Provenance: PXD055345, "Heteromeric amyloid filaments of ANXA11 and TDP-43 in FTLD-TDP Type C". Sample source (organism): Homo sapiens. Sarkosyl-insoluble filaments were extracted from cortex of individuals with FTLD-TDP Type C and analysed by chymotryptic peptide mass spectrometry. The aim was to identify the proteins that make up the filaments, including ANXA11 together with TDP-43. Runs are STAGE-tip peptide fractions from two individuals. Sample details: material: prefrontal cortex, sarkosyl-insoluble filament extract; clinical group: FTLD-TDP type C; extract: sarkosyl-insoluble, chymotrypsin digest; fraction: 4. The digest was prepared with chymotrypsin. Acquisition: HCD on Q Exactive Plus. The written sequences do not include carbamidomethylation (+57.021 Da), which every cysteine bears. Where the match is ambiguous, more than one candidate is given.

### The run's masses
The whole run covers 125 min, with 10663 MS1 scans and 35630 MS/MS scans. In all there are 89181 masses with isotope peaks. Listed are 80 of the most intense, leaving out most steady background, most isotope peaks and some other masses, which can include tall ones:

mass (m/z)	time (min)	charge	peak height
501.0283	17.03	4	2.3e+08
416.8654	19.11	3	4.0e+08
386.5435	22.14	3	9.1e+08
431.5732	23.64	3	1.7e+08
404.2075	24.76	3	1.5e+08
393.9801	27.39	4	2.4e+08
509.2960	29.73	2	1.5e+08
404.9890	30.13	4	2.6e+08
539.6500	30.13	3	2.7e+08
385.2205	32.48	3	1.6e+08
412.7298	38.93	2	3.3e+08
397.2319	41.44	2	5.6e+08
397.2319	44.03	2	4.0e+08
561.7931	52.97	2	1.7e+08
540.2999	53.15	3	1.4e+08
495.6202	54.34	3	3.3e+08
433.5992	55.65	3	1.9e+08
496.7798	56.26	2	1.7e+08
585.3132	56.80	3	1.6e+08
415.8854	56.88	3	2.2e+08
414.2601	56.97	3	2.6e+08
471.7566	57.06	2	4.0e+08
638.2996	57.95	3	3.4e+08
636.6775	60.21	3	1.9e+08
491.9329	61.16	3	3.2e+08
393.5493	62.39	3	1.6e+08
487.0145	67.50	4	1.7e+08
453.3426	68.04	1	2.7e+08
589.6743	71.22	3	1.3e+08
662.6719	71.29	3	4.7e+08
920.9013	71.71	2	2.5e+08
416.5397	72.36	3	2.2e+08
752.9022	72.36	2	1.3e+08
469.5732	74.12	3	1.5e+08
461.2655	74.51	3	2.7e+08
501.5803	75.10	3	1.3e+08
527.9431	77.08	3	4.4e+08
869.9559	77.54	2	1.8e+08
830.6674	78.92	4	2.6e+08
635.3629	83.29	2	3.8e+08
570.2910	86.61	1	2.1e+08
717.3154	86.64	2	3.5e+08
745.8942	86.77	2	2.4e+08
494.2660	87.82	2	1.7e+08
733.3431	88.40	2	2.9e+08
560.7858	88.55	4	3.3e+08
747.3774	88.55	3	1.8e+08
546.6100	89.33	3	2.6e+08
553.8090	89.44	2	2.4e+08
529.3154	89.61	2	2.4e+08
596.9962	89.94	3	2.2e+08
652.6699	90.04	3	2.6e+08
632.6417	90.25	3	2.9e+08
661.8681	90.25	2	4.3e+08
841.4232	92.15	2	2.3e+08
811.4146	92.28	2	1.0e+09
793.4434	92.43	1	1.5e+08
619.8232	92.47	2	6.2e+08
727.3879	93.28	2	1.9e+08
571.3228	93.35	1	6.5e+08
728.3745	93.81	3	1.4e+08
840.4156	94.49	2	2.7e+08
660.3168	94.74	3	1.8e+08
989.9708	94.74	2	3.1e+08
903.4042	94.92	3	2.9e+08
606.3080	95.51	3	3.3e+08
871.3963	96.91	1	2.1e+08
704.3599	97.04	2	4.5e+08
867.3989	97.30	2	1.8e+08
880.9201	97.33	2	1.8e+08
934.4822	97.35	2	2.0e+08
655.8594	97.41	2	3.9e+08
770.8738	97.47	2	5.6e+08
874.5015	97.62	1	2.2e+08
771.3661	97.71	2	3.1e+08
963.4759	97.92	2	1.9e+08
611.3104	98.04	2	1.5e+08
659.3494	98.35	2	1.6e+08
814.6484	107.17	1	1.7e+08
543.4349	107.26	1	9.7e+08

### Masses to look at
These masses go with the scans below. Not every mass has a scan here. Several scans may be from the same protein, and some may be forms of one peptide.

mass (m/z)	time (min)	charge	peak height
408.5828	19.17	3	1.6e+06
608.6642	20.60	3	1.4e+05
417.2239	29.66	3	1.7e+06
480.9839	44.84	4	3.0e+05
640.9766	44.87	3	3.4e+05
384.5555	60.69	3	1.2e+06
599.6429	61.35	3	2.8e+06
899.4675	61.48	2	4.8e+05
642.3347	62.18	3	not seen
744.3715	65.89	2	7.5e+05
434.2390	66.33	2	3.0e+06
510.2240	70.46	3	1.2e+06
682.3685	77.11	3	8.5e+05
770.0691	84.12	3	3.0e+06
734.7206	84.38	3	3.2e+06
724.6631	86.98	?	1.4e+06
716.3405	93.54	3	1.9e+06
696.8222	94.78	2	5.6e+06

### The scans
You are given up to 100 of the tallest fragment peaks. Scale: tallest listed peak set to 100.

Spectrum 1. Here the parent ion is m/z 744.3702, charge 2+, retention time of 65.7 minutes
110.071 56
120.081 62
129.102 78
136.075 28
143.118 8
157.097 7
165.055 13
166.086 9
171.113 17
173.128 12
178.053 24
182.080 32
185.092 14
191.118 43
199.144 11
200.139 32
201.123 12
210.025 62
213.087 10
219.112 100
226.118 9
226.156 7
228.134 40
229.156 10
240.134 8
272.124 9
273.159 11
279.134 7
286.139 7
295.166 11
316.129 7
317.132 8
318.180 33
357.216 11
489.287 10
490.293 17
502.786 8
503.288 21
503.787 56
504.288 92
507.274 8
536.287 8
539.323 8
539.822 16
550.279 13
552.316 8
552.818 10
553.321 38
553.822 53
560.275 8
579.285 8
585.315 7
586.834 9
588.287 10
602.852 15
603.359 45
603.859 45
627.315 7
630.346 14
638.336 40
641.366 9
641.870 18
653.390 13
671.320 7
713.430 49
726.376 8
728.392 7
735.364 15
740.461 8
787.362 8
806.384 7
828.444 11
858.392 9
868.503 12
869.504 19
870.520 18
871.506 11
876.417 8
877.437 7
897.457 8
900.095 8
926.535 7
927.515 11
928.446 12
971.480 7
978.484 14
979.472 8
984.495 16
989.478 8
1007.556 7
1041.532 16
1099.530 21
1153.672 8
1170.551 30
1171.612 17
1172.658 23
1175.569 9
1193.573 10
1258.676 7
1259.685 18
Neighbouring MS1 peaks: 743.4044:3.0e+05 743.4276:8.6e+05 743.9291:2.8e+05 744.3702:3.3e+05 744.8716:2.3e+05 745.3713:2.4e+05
Putative peptide: FAVADSSKAGATSLY (firm, 99%)
Protein: Leucine-rich repeat LGI family member 3 (LGI3, Q8N145)
Peak labels: 182.080 -> y1 | 295.166 -> y2 | 897.457 -> y9 | 984.495 -> y10 | 1099.530 -> y11 | 1170.551 -> y12 | 219.112 -> b2 | 318.180 -> b3 | 877.437 -> b9 | 1193.573 -> b13 | 1175.569 -> b13-H2O | 588.287 -> b13-H2O++ | 191.118 -> a2 | 735.364 -> p-H2O++ | 286.139 -> VAD internal | 120.081 -> immonium F | 136.075 -> immonium Y

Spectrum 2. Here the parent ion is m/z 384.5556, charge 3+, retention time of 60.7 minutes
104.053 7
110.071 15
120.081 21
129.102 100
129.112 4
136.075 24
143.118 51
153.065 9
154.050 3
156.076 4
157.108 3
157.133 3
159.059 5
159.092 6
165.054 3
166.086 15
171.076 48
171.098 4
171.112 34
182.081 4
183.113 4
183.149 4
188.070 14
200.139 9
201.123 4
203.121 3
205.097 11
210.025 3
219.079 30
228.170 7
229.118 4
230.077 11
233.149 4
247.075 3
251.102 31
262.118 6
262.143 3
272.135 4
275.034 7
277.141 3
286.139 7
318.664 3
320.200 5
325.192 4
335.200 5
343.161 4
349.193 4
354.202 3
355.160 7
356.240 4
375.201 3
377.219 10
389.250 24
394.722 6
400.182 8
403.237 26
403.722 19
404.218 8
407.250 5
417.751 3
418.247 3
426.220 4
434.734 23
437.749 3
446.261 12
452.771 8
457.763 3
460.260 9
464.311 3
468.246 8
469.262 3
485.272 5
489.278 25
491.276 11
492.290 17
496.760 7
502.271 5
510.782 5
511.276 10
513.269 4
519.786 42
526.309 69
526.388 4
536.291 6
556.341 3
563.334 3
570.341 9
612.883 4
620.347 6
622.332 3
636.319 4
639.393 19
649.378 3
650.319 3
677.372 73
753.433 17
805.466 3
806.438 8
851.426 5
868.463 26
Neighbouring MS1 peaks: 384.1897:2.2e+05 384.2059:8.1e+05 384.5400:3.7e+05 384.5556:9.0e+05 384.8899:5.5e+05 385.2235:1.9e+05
Putative peptide: LGLDNIHRIT (firm, 99%)
Protein: Tenascin-R (TNR, Q92752)
Peak labels: 233.149 -> y2 | 389.250 -> y3 | 526.309 -> y4 | 639.393 -> y5 | 320.200 -> y5++ | 753.433 -> y6 | 377.219 -> y6++ | 868.463 -> y7 | 434.734 -> y7++ | 491.276 -> y8++ | 519.786 -> y9++ | 171.112 -> b2 | 513.269 -> b5 | 460.260 -> b8++ | 851.426 -> y7-NH3 | 426.220 -> y7-NH3++ | 510.782 -> y9-H2O++ | 511.276 -> y9-NH3++ | 143.118 -> a2 | 485.272 -> a5 | 286.139 -> GLD internal | 343.161 -> LDN internal | 400.182 -> GLDN internal | 407.250 -> IHR internal | 110.071 -> immonium H | 129.112 -> immonium R

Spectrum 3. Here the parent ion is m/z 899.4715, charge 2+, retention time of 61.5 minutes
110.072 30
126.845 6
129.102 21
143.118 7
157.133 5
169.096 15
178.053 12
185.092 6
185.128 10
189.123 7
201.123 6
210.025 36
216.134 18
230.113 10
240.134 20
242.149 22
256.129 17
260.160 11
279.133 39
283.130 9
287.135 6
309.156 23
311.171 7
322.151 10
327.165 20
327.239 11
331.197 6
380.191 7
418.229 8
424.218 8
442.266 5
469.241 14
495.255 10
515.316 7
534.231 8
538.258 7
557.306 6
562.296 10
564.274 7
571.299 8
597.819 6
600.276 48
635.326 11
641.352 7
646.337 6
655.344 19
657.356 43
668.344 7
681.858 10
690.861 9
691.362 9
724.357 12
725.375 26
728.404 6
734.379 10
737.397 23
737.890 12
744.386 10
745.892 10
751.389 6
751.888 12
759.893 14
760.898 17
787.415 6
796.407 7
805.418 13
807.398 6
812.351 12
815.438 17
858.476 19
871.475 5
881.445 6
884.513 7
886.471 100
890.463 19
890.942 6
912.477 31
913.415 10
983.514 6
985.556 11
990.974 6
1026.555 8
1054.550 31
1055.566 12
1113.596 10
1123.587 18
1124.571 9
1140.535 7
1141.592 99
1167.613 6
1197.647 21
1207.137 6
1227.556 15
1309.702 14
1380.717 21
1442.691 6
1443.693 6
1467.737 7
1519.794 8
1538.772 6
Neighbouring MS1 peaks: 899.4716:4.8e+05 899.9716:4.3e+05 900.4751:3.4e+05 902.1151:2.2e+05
Putative peptide: ALGISKSVQTPDPSHPY as its M+1 isotope (good, 90%)
Protein: Proton-coupled zinc antiporter SLC30A9, mitochondrial (SLC30A9, Q6PML9)
Peak labels: 279.133 -> y2 | 600.276 -> y5 | 812.351 -> y7 | 913.415 -> y8 | 1140.535 -> y10 | 1227.556 -> y11 | 1442.691 -> y13 | 185.128 -> b2 | 242.149 -> b3 | 442.266 -> b5 | 884.513 -> b9 | 985.556 -> b10 | 1197.647 -> b12 | 691.362 -> b14++ | 759.893 -> b15++ | 1538.772 -> y14-NH3 | 751.389 -> b15-NH3++ | 157.133 -> a2 | 890.463 -> p-NH3++ | 309.156 -> QTP-H2O internal | 322.151 -> PSH internal | 327.165 -> QTP internal | 534.231 -> PDPSH internal | 110.072 -> immonium H | 751.888 -> b15-NH3++ isotope | 1443.693 -> y13 isotope

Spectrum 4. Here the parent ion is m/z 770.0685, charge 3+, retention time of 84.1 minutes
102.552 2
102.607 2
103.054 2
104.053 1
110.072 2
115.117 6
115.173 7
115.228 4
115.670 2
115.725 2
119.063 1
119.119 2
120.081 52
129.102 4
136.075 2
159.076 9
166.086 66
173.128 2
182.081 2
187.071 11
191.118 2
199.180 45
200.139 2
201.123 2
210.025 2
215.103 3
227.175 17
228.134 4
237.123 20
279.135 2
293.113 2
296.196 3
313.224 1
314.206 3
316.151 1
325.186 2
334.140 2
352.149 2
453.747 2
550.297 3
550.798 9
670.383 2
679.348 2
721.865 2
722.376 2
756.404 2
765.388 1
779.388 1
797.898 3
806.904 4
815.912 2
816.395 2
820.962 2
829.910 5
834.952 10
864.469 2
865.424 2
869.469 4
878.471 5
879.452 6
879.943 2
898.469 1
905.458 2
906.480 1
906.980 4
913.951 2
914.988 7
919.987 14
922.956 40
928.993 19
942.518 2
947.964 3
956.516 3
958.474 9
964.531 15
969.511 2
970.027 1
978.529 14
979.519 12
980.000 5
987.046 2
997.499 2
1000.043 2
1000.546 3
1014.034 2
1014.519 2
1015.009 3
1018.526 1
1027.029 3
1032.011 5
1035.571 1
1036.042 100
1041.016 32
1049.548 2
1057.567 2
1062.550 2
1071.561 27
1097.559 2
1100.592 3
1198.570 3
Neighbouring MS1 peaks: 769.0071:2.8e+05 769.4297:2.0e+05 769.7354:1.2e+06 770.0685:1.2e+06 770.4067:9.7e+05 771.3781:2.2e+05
Putative peptide: IISVTAERGRQQSLESTVDAF as its M+1 isotope (firm, 99%)
Protein: Tenascin-R (TNR, Q92752)
Peak labels: 166.086 -> y1 | 237.123 -> y2 | 352.149 -> y3 | 947.964 -> y17++ | 997.499 -> y18++ | 1041.016 -> y19++ | 1097.559 -> y20++ | 227.175 -> b2 | 314.206 -> b3 | 834.952 -> b15++ | 878.471 -> b16++ | 928.993 -> b17++ | 978.529 -> b18++ | 1036.042 -> b19++ | 1071.561 -> b20++ | 334.140 -> y3-H2O | 1032.011 -> y19-H2O++ | 296.196 -> b3-H2O | 869.469 -> b16-H2O++ | 919.987 -> b17-H2O++ | 1027.029 -> b19-H2O++ | 1062.550 -> b20-H2O++ | 199.180 -> a2 | 159.076 -> DA-CO internal | 173.128 -> IS-CO internal | 187.071 -> DA internal | 201.123 -> IS internal | 215.103 -> VD internal | 316.151 -> TVD internal | 120.081 -> immonium F

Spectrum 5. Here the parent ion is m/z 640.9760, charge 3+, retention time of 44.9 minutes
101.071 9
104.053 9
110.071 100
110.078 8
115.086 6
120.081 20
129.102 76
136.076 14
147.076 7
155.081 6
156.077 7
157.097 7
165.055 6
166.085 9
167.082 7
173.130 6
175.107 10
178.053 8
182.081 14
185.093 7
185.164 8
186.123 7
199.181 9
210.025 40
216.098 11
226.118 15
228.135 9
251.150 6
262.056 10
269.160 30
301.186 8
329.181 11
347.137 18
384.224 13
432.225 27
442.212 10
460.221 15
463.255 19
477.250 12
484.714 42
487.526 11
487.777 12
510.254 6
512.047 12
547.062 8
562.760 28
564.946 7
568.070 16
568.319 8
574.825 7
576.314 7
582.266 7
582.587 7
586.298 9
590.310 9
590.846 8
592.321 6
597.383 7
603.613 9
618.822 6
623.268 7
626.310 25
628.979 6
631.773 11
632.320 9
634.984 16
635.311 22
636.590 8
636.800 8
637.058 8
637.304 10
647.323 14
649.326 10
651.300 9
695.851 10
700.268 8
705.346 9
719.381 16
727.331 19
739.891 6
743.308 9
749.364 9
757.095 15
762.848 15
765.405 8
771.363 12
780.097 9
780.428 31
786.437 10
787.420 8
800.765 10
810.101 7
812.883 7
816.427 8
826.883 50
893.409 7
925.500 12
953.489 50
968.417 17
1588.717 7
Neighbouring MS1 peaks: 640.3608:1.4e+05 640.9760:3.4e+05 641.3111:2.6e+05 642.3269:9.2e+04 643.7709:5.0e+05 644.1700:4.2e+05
Putative peptide: TTGGRVFPHPQDCAQHL (firm, 99%)
Protein: Tenascin-R (TNR, Q92752)
Peak labels: 269.160 -> y2 | 743.308 -> y6 | 968.417 -> y8 | 484.714 -> y8++ | 719.381 -> b7 | 816.427 -> b8 | 953.489 -> b9 | 477.250 -> b9++ | 647.323 -> b12++ | 727.331 -> b13++ | 762.848 -> b14++ | 826.883 -> b15++ | 251.150 -> y2-H2O | 226.118 -> y4-NH3++ | 185.093 -> b2-H2O | 175.107 -> a2 | 925.500 -> a9 | 216.098 -> TGG internal | 700.268 -> PQDCAQ internal | 101.071 -> immonium Q | 110.071 -> immonium H | 120.081 -> immonium F

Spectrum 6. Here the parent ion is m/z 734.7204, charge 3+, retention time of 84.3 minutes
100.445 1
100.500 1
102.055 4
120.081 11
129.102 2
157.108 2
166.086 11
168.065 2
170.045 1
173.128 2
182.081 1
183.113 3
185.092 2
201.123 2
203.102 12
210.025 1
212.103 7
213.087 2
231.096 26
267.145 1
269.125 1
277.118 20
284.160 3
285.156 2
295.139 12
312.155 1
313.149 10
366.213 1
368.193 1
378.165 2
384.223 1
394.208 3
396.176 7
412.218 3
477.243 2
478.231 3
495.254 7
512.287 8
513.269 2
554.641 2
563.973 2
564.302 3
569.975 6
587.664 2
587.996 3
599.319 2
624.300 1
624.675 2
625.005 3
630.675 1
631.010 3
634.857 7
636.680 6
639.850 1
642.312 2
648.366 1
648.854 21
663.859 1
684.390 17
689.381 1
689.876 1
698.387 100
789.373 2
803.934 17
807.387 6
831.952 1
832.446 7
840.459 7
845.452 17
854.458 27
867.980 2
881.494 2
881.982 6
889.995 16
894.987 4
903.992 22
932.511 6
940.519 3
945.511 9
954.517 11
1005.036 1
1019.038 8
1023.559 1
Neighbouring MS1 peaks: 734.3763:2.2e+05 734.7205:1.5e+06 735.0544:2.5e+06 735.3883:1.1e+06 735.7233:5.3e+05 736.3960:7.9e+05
Putative peptide: RPTQVGRLDSSVVPNTVTEF (good, 90%)
Protein: Tenascin-R (TNR, Q92752)
Peak labels: 166.086 -> y1 | 396.176 -> y3 | 807.387 -> y7 | 1023.559 -> b9 | 512.287 -> b9++ | 599.319 -> b11++ | 648.854 -> b12++ | 698.387 -> b13++ | 803.934 -> b15++ | 854.458 -> b16++ | 903.992 -> b17++ | 954.517 -> b18++ | 1019.038 -> b19++ | 277.118 -> y2-H2O | 378.165 -> y3-H2O | 789.373 -> y7-H2O | 639.850 -> b12-H2O++ | 689.381 -> b13-H2O++ | 689.876 -> b13-NH3++ | 845.452 -> b16-H2O++ | 894.987 -> b17-H2O++ | 945.511 -> b18-H2O++ | 173.128 -> TV-CO internal | 183.113 -> TV-H2O internal | 201.123 -> TV internal | 203.102 -> TE-CO internal | 212.103 -> PN internal | 213.087 -> TE-H2O internal | 231.096 -> TE internal | 285.156 -> QVG internal | 295.139 -> PNT-H2O internal | 313.149 -> PNT internal | 412.218 -> VPNT internal | 513.269 -> PNTVT internal | 642.312 -> PNTVTE internal | 102.055 -> immonium E | 120.081 -> immonium F

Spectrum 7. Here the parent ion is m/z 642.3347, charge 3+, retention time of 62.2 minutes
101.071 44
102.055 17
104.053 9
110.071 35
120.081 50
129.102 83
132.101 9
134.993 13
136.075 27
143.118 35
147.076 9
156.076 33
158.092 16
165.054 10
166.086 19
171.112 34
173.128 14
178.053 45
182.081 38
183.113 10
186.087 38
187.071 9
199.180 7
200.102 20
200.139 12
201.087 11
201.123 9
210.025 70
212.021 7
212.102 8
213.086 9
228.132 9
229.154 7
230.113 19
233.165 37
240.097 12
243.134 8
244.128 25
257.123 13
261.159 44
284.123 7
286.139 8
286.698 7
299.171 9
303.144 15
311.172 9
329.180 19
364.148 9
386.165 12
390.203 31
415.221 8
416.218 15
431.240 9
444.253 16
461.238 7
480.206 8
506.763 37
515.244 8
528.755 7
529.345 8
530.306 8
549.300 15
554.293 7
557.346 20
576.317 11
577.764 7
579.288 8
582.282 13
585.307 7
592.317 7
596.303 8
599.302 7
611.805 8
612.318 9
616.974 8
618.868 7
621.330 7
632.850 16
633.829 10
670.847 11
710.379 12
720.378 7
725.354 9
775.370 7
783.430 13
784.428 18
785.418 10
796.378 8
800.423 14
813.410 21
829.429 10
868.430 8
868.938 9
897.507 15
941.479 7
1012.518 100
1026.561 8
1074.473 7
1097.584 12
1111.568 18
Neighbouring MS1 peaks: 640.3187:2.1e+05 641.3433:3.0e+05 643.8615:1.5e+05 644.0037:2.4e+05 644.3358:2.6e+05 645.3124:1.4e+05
Putative peptide: VAQGEVTQVPDAQAVKHF as its M+1 isotope (firm, 99%)
Protein: Leucine-rich repeat LGI family member 3 (LGI3, Q8N145)
Peak labels: 166.086 -> y1 | 303.144 -> y2 | 431.240 -> y3 | 530.306 -> y4 | 1012.518 -> y9 | 506.763 -> y9++ | 670.847 -> y12++ | 720.378 -> y13++ | 171.112 -> b2 | 299.171 -> b3 | 813.410 -> b8 | 611.805 -> y11-NH3++ | 868.430 -> y16-H2O++ | 868.938 -> y16-NH3++ | 796.378 -> b8-NH3 | 143.118 -> a2 | 785.418 -> a8 | 257.123 -> AQG internal | 284.123 -> PDA internal | 286.139 -> GEV internal | 311.172 -> VTQ-H2O internal | 329.180 -> VTQ internal | 386.165 -> AQGE internal | 101.071 -> immonium Q | 102.055 -> immonium E | 110.071 -> immonium H | 120.081 -> immonium F

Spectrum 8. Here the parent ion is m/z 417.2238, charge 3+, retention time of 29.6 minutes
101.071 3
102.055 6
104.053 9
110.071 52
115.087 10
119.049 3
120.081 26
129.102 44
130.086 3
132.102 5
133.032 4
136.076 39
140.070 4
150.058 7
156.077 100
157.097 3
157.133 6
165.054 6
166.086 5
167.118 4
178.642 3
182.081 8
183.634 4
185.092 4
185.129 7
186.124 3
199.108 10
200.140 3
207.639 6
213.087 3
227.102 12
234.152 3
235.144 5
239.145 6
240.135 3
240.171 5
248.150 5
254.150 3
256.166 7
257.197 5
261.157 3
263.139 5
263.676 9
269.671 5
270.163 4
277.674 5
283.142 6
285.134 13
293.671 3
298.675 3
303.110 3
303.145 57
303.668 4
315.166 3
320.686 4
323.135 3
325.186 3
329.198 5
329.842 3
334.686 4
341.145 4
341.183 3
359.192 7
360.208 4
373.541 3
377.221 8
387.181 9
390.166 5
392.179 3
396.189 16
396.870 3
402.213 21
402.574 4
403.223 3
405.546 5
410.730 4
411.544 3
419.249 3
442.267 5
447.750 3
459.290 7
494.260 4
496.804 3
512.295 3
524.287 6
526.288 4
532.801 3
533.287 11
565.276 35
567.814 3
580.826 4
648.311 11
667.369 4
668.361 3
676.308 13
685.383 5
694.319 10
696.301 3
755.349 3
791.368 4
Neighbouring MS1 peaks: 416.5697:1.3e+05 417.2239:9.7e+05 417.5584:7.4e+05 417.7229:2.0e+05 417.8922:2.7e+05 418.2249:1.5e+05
Putative peptide: KKTTPEYVFH (firm, 99%)
Protein: Cytoplasmic dynein 1 intermediate chain 1 (DYNC1I1, O14576) (or a close relative)
Peak labels: 156.077 -> y1 | 303.145 -> y2 | 402.213 -> y3 | 565.276 -> y4 | 283.142 -> y4++ | 694.319 -> y5 | 791.368 -> y6 | 396.189 -> y6++ | 257.197 -> b2 | 129.102 -> b2++ | 459.290 -> b4 | 685.383 -> b6 | 285.134 -> y2-H2O | 676.308 -> y5-H2O | 387.181 -> y6-H2O++ | 240.171 -> b2-NH3 | 442.267 -> b4-NH3 | 269.671 -> b5-H2O++ | 270.163 -> b5-NH3++ | 668.361 -> b6-NH3 | 334.686 -> b6-NH3++ | 411.544 -> p-NH3+++ | 199.108 -> TP internal | 227.102 -> PE internal | 235.144 -> YV-CO internal | 263.139 -> YV internal | 390.166 -> PEY internal | 392.179 -> EYV internal | 102.055 -> immonium E | 110.071 -> immonium H | 120.081 -> immonium F | 136.076 -> immonium Y

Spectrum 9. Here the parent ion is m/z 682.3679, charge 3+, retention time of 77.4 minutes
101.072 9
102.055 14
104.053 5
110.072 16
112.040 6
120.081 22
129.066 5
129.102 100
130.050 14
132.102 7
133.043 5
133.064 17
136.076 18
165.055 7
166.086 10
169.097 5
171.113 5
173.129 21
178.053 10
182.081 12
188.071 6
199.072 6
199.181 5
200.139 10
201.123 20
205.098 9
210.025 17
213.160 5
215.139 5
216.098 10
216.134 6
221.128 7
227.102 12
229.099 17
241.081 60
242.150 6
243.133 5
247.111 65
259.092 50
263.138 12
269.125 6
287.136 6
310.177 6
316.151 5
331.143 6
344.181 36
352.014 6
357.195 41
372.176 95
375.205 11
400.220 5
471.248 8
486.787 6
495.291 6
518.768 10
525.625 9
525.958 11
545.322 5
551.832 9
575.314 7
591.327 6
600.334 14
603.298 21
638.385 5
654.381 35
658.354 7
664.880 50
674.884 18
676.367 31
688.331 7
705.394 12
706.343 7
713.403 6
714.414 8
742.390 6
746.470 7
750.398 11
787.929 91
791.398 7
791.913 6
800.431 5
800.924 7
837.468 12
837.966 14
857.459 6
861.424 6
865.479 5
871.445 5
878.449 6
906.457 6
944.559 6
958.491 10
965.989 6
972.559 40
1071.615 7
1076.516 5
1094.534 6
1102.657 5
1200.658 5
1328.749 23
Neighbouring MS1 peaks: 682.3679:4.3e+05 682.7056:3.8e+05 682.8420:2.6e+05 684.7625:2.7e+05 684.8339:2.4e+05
Putative peptide: no reliable match

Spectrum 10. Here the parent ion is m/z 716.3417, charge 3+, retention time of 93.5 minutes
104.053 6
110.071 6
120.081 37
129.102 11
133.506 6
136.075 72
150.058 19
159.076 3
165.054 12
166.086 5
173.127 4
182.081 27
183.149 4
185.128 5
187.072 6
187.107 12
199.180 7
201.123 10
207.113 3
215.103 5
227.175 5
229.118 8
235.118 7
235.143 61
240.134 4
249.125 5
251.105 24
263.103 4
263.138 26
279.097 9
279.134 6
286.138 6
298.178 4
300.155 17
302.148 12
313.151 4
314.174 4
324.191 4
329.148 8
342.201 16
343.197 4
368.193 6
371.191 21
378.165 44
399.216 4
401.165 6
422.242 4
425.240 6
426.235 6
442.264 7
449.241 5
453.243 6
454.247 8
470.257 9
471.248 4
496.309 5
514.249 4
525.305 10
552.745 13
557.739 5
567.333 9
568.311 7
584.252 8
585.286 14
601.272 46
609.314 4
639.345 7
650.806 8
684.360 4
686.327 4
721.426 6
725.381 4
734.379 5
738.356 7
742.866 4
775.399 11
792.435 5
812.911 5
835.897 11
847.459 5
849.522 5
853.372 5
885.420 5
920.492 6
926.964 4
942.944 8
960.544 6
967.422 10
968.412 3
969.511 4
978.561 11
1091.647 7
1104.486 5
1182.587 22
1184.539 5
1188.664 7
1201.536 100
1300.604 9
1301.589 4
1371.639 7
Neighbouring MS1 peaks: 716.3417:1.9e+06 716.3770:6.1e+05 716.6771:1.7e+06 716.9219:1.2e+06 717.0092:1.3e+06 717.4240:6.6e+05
Putative peptide: VYDVGELAVPHNDEWTRF (firm, 99%)
Protein: Cytoplasmic dynein 1 intermediate chain 1 (DYNC1I1, O14576)
Peak labels: 166.086 -> y1 | 609.314 -> y4 | 738.356 -> y5 | 967.422 -> y7 | 1104.486 -> y8 | 552.745 -> y8++ | 1201.536 -> y9 | 601.272 -> y9++ | 1300.604 -> y10 | 650.806 -> y10++ | 1371.639 -> y11 | 686.327 -> y11++ | 742.866 -> y12++ | 835.897 -> y14++ | 942.944 -> y16++ | 263.138 -> b2 | 378.165 -> b3 | 235.143 -> a2 | 159.076 -> GE-CO internal | 185.128 -> LA internal | 187.072 -> GE internal | 187.107 -> DV-CO internal | 215.103 -> DV internal | 235.118 -> PH internal | 279.097 -> YD internal | 286.138 -> VGE internal | 300.155 -> GEL internal | 371.191 -> GELA internal | 401.165 -> DVGE internal | 110.071 -> immonium H | 120.081 -> immonium F | 136.075 -> immonium Y

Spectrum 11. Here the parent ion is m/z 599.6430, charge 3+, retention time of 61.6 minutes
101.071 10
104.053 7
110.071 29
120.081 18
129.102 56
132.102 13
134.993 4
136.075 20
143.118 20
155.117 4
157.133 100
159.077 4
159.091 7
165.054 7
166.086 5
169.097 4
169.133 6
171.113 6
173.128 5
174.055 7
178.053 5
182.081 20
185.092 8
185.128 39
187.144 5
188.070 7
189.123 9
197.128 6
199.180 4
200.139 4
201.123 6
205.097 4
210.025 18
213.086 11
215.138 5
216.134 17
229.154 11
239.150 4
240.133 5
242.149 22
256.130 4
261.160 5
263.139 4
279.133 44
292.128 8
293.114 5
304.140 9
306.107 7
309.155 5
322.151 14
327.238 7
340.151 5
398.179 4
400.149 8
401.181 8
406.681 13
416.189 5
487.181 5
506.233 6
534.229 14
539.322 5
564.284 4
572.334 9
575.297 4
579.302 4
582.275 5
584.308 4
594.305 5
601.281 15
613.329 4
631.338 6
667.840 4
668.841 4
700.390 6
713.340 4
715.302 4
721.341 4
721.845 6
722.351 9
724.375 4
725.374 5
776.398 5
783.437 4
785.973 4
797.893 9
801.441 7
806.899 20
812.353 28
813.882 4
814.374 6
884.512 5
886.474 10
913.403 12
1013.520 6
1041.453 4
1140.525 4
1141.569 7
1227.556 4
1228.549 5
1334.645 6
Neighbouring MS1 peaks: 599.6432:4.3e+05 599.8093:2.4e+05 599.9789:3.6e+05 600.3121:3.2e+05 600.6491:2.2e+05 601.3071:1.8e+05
Putative peptide: ALGISKSVQTPDPSHPY (firm, 99%)
Protein: Proton-coupled zinc antiporter SLC30A9, mitochondrial (SLC30A9, Q6PML9)
Peak labels: 182.081 -> y1 | 279.133 -> y2 | 416.189 -> y3 | 715.302 -> y6 | 812.353 -> y7 | 406.681 -> y7++ | 913.403 -> y8 | 1041.453 -> y9 | 1140.525 -> y10 | 1227.556 -> y11 | 721.845 -> y13++ | 806.899 -> y15++ | 185.128 -> b2 | 242.149 -> b3 | 884.512 -> b9 | 398.179 -> y3-H2O | 713.340 -> y13-NH3++ | 797.893 -> y15-H2O++ | 157.133 -> a2 | 143.118 -> LG-CO internal | 171.113 -> LG internal | 173.128 -> IS-CO internal | 185.092 -> PS internal | 201.123 -> IS internal | 213.086 -> PD internal | 216.134 -> SK internal | 304.140 -> PSH-H2O internal | 322.151 -> PSH internal | 534.229 -> PDPSH internal | 101.071 -> immonium Q | 110.071 -> immonium H | 136.075 -> immonium Y | 722.351 -> y13++ isotope

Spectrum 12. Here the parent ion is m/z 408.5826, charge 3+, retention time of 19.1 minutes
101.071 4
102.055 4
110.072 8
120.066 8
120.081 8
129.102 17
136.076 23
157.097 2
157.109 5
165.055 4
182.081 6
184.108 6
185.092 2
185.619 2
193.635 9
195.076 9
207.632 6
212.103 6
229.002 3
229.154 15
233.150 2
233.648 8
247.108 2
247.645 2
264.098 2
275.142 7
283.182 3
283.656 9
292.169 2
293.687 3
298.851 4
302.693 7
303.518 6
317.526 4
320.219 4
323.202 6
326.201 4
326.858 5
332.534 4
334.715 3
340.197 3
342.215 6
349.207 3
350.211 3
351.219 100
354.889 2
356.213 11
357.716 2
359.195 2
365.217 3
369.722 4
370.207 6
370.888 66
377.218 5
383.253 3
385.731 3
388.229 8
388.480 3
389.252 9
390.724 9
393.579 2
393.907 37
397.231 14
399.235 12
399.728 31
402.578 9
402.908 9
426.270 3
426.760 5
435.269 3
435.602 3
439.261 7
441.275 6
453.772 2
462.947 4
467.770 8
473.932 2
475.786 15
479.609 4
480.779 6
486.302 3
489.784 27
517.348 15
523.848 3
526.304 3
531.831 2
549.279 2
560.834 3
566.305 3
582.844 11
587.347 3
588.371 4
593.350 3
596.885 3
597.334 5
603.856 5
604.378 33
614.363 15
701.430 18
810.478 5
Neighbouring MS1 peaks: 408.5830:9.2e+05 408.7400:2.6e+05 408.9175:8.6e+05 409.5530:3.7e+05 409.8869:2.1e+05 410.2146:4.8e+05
Putative peptide: RRTPVQRTPL (firm, 99%)
Protein: Cytoplasmic dynein 1 intermediate chain 1 (DYNC1I1, O14576)
Peak labels: 229.154 -> y2 | 486.302 -> y4 | 614.363 -> y5 | 810.478 -> y7 | 157.109 -> b2++ | 207.632 -> b3++ | 369.722 -> b6++ | 597.334 -> y5-NH3 | 397.231 -> b3-NH3 | 247.645 -> b4-NH3++ | 593.350 -> b5-NH3 | 439.261 -> b7-NH3++ | 489.784 -> b8-NH3++ | 402.578 -> p-H2O+++ | 402.908 -> p-NH3+++ | 101.071 -> immonium Q

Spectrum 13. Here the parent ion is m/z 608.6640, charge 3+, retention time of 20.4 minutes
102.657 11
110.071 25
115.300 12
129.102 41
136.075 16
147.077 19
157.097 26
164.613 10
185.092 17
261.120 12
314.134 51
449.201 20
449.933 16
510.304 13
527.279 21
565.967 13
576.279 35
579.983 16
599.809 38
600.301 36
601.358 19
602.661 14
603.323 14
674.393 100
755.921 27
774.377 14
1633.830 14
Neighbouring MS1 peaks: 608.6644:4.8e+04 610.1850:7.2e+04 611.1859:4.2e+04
Putative peptide: unknown

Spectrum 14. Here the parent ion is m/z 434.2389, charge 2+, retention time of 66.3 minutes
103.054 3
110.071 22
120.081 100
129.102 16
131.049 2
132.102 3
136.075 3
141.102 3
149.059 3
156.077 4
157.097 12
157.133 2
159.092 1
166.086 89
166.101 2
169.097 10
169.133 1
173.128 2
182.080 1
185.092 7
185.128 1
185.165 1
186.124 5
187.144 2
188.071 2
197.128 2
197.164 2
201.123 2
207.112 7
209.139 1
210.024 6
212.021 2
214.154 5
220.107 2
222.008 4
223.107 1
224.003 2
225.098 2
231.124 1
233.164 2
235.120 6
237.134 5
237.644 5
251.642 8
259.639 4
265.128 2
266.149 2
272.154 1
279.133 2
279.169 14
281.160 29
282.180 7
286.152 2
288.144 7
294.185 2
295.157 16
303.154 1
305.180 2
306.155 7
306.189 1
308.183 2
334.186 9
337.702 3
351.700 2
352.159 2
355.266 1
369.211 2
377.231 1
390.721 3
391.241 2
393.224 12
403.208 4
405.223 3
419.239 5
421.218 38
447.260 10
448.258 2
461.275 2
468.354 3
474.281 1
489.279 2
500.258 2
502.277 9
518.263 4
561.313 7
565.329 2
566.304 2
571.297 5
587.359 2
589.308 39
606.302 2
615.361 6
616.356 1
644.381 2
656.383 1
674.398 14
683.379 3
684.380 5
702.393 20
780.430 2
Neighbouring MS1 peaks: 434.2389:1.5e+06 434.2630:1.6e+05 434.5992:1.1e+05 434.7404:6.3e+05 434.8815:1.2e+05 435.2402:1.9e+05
Putative peptide: SPVHPALF (firm, 99%)
Protein: Cytoplasmic dynein 1 intermediate chain 1 (DYNC1I1, O14576)
Peak labels: 166.086 -> y1 | 279.169 -> y2 | 447.260 -> y4 | 683.379 -> y6 | 780.430 -> y7 | 390.721 -> y7++ | 185.092 -> b2 | 421.218 -> b4 | 259.639 -> b5++ | 589.308 -> b6 | 295.157 -> b6++ | 702.393 -> b7 | 351.700 -> b7++ | 266.149 -> b3-H2O | 403.208 -> b4-H2O | 500.258 -> b5-H2O | 571.297 -> b6-H2O | 286.152 -> b6-H2O++ | 684.380 -> b7-H2O | 157.097 -> a2 | 393.224 -> a4 | 561.313 -> a6 | 674.398 -> a7 | 141.102 -> PA-CO internal | 157.133 -> AL-CO internal | 169.097 -> PA internal | 169.133 -> PV-CO internal | 185.128 -> AL internal | 197.128 -> PV internal | 209.139 -> VH-CO internal | 235.120 -> HP internal | 237.134 -> VH internal | 282.180 -> PAL internal | 306.155 -> HPA internal | 334.186 -> PVH internal | 405.223 -> VHPA internal | 419.239 -> HPAL internal | 502.277 -> PVHPA internal | 615.361 -> PVHPAL internal | 110.071 -> immonium H | 120.081 -> immonium F

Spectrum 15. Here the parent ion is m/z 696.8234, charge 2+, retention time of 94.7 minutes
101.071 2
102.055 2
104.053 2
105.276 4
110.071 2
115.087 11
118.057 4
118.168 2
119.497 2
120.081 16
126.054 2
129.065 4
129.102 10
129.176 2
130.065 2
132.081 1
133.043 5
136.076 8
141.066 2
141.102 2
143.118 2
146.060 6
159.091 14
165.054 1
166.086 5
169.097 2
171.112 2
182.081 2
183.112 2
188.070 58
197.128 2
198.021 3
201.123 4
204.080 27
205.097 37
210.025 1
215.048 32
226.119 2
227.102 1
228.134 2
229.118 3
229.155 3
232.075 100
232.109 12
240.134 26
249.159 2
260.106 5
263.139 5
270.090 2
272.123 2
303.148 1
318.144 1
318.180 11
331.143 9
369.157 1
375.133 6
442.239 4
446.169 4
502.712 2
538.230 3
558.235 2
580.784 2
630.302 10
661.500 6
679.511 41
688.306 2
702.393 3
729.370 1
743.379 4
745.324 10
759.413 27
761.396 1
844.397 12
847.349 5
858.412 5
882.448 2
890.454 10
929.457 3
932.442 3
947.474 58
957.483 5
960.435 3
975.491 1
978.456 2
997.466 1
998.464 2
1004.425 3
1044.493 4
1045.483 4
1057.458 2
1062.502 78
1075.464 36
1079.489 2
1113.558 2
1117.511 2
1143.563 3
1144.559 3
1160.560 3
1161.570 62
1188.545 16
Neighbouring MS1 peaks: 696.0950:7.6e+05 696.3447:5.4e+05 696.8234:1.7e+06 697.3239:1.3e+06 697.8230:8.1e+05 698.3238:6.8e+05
Putative peptide: ACVDGMGRLDLW (firm, 99%)
Protein: Cytoplasmic dynein 1 intermediate chain 1 (DYNC1I1, O14576) (or a close relative)
Peak labels: 205.097 -> y1 | 318.180 -> y2 | 702.393 -> y5 | 759.413 -> y6 | 890.454 -> y7 | 947.474 -> y8 | 1062.502 -> y9 | 1161.570 -> y10 | 232.075 -> b2 | 331.143 -> b3 | 446.169 -> b4 | 847.349 -> b8 | 960.435 -> b9 | 1075.464 -> b10 | 538.230 -> b10++ | 1188.545 -> b11 | 929.457 -> y8-H2O | 1044.493 -> y9-H2O | 1045.483 -> y9-NH3 | 1143.563 -> y10-H2O | 1057.458 -> b10-H2O | 204.080 -> a2 | 303.148 -> a3 | 932.442 -> a9 | 1160.560 -> a11 | 688.306 -> p-NH3++ | 201.123 -> LD-CO internal | 229.118 -> LD internal | 232.109 -> CV-CO internal | 260.106 -> CV internal | 272.123 -> VDG internal | 375.133 -> CVD internal | 442.239 -> GRLD internal | 104.053 -> immonium M | 133.043 -> immonium C(cam) | 159.091 -> immonium W | 1144.559 -> y10-H2O isotope

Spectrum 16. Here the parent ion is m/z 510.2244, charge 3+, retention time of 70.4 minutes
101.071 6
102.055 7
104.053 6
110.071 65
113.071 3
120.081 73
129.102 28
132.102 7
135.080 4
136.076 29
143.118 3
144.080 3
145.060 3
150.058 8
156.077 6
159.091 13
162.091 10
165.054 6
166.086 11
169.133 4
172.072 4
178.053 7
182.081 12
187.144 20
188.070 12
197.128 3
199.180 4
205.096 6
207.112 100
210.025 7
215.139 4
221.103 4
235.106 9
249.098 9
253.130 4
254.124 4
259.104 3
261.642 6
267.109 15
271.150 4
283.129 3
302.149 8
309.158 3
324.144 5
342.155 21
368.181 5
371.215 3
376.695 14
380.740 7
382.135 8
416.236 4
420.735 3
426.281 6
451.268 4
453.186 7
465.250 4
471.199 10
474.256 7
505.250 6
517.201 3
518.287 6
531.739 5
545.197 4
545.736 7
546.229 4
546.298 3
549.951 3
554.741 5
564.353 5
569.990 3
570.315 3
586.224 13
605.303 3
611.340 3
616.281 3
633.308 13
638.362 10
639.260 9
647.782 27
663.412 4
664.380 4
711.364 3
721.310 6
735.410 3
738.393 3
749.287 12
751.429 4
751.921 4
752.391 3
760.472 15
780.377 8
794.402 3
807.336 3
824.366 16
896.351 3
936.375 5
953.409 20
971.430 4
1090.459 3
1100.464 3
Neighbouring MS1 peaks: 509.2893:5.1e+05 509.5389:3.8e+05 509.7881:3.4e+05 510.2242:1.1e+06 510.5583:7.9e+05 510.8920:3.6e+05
Putative peptide: SFNRQFYDEHW (firm, 99%)
Protein: Cytoplasmic dynein 1 intermediate chain 1 (DYNC1I1, O14576)
Peak labels: 205.096 -> y1 | 342.155 -> y2 | 471.199 -> y3 | 586.224 -> y4 | 749.287 -> y5 | 896.351 -> y6 | 647.782 -> y9++ | 721.310 -> y10++ | 235.106 -> b2 | 505.250 -> b4 | 253.130 -> b4++ | 633.308 -> b5 | 780.377 -> b6 | 324.144 -> y2-H2O | 453.186 -> y3-H2O | 616.281 -> b5-NH3 | 207.112 -> a2 | 249.098 -> EH-H2O internal | 267.109 -> EH internal | 271.150 -> NR internal | 382.135 -> DEH internal | 545.197 -> YDEH internal | 101.071 -> immonium Q | 102.055 -> immonium E | 110.071 -> immonium H | 120.081 -> immonium F | 136.076 -> immonium Y | 159.091 -> immonium W

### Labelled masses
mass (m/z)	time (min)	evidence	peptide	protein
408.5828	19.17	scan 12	RRTPVQRTPL	DYNC1I1
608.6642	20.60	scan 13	unlabelled	-
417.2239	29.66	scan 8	KKTTPEYVFH	DYNC1I1 (or a close relative)
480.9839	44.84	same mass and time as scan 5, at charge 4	TTGGRVFPHPQDCAQHL	TNR
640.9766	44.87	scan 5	TTGGRVFPHPQDCAQHL	TNR
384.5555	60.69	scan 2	LGLDNIHRIT	TNR
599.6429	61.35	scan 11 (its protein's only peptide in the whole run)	ALGISKSVQTPDPSHPY	SLC30A9 (rests on one peptide)
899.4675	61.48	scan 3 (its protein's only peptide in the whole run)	ALGISKSVQTPDPSHPY as its M+1 isotope	SLC30A9 (rests on one peptide)
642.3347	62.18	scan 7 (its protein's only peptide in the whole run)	VAQGEVTQVPDAQAVKHF as its M+1 isotope	LGI3 (rests on one peptide)
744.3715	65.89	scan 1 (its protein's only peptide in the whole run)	FAVADSSKAGATSLY	LGI3 (rests on one peptide)
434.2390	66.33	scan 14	SPVHPALF	DYNC1I1
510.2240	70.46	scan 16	SFNRQFYDEHW	DYNC1I1
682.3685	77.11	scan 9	unlabelled	-
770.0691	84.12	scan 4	IISVTAERGRQQSLESTVDAF as its M+1 isotope	TNR
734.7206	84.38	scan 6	RPTQVGRLDSSVVPNTVTEF	TNR
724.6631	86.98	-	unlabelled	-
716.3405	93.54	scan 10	VYDVGELAVPHNDEWTRF	DYNC1I1
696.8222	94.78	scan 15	ACVDGMGRLDLW	DYNC1I1 (or a close relative)

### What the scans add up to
- Scans 1 and 7: 2 peptides of Leucine-rich repeat LGI family member 3 (LGI3, Q8N145). These scans cover residues 343-357 and 412-429 of its 548 residues.
- Scans 2, 4, 5 and 6: 4 peptides of Tenascin-R (TNR, Q92752). These scans cover residues 751-771, 899-918, 1126-1142 and 1210-1219 of its 1358 residues.
- Scans 8, 10, 12, 14, 15 and 16: 6 peptides of Cytoplasmic dynein 1 intermediate chain 1 (DYNC1I1, O14576). These scans cover residues 274-284, 329-338, 374-383, 541-560 and 604-621 of its 645 residues. 2 of the peptides could also come from a close relative.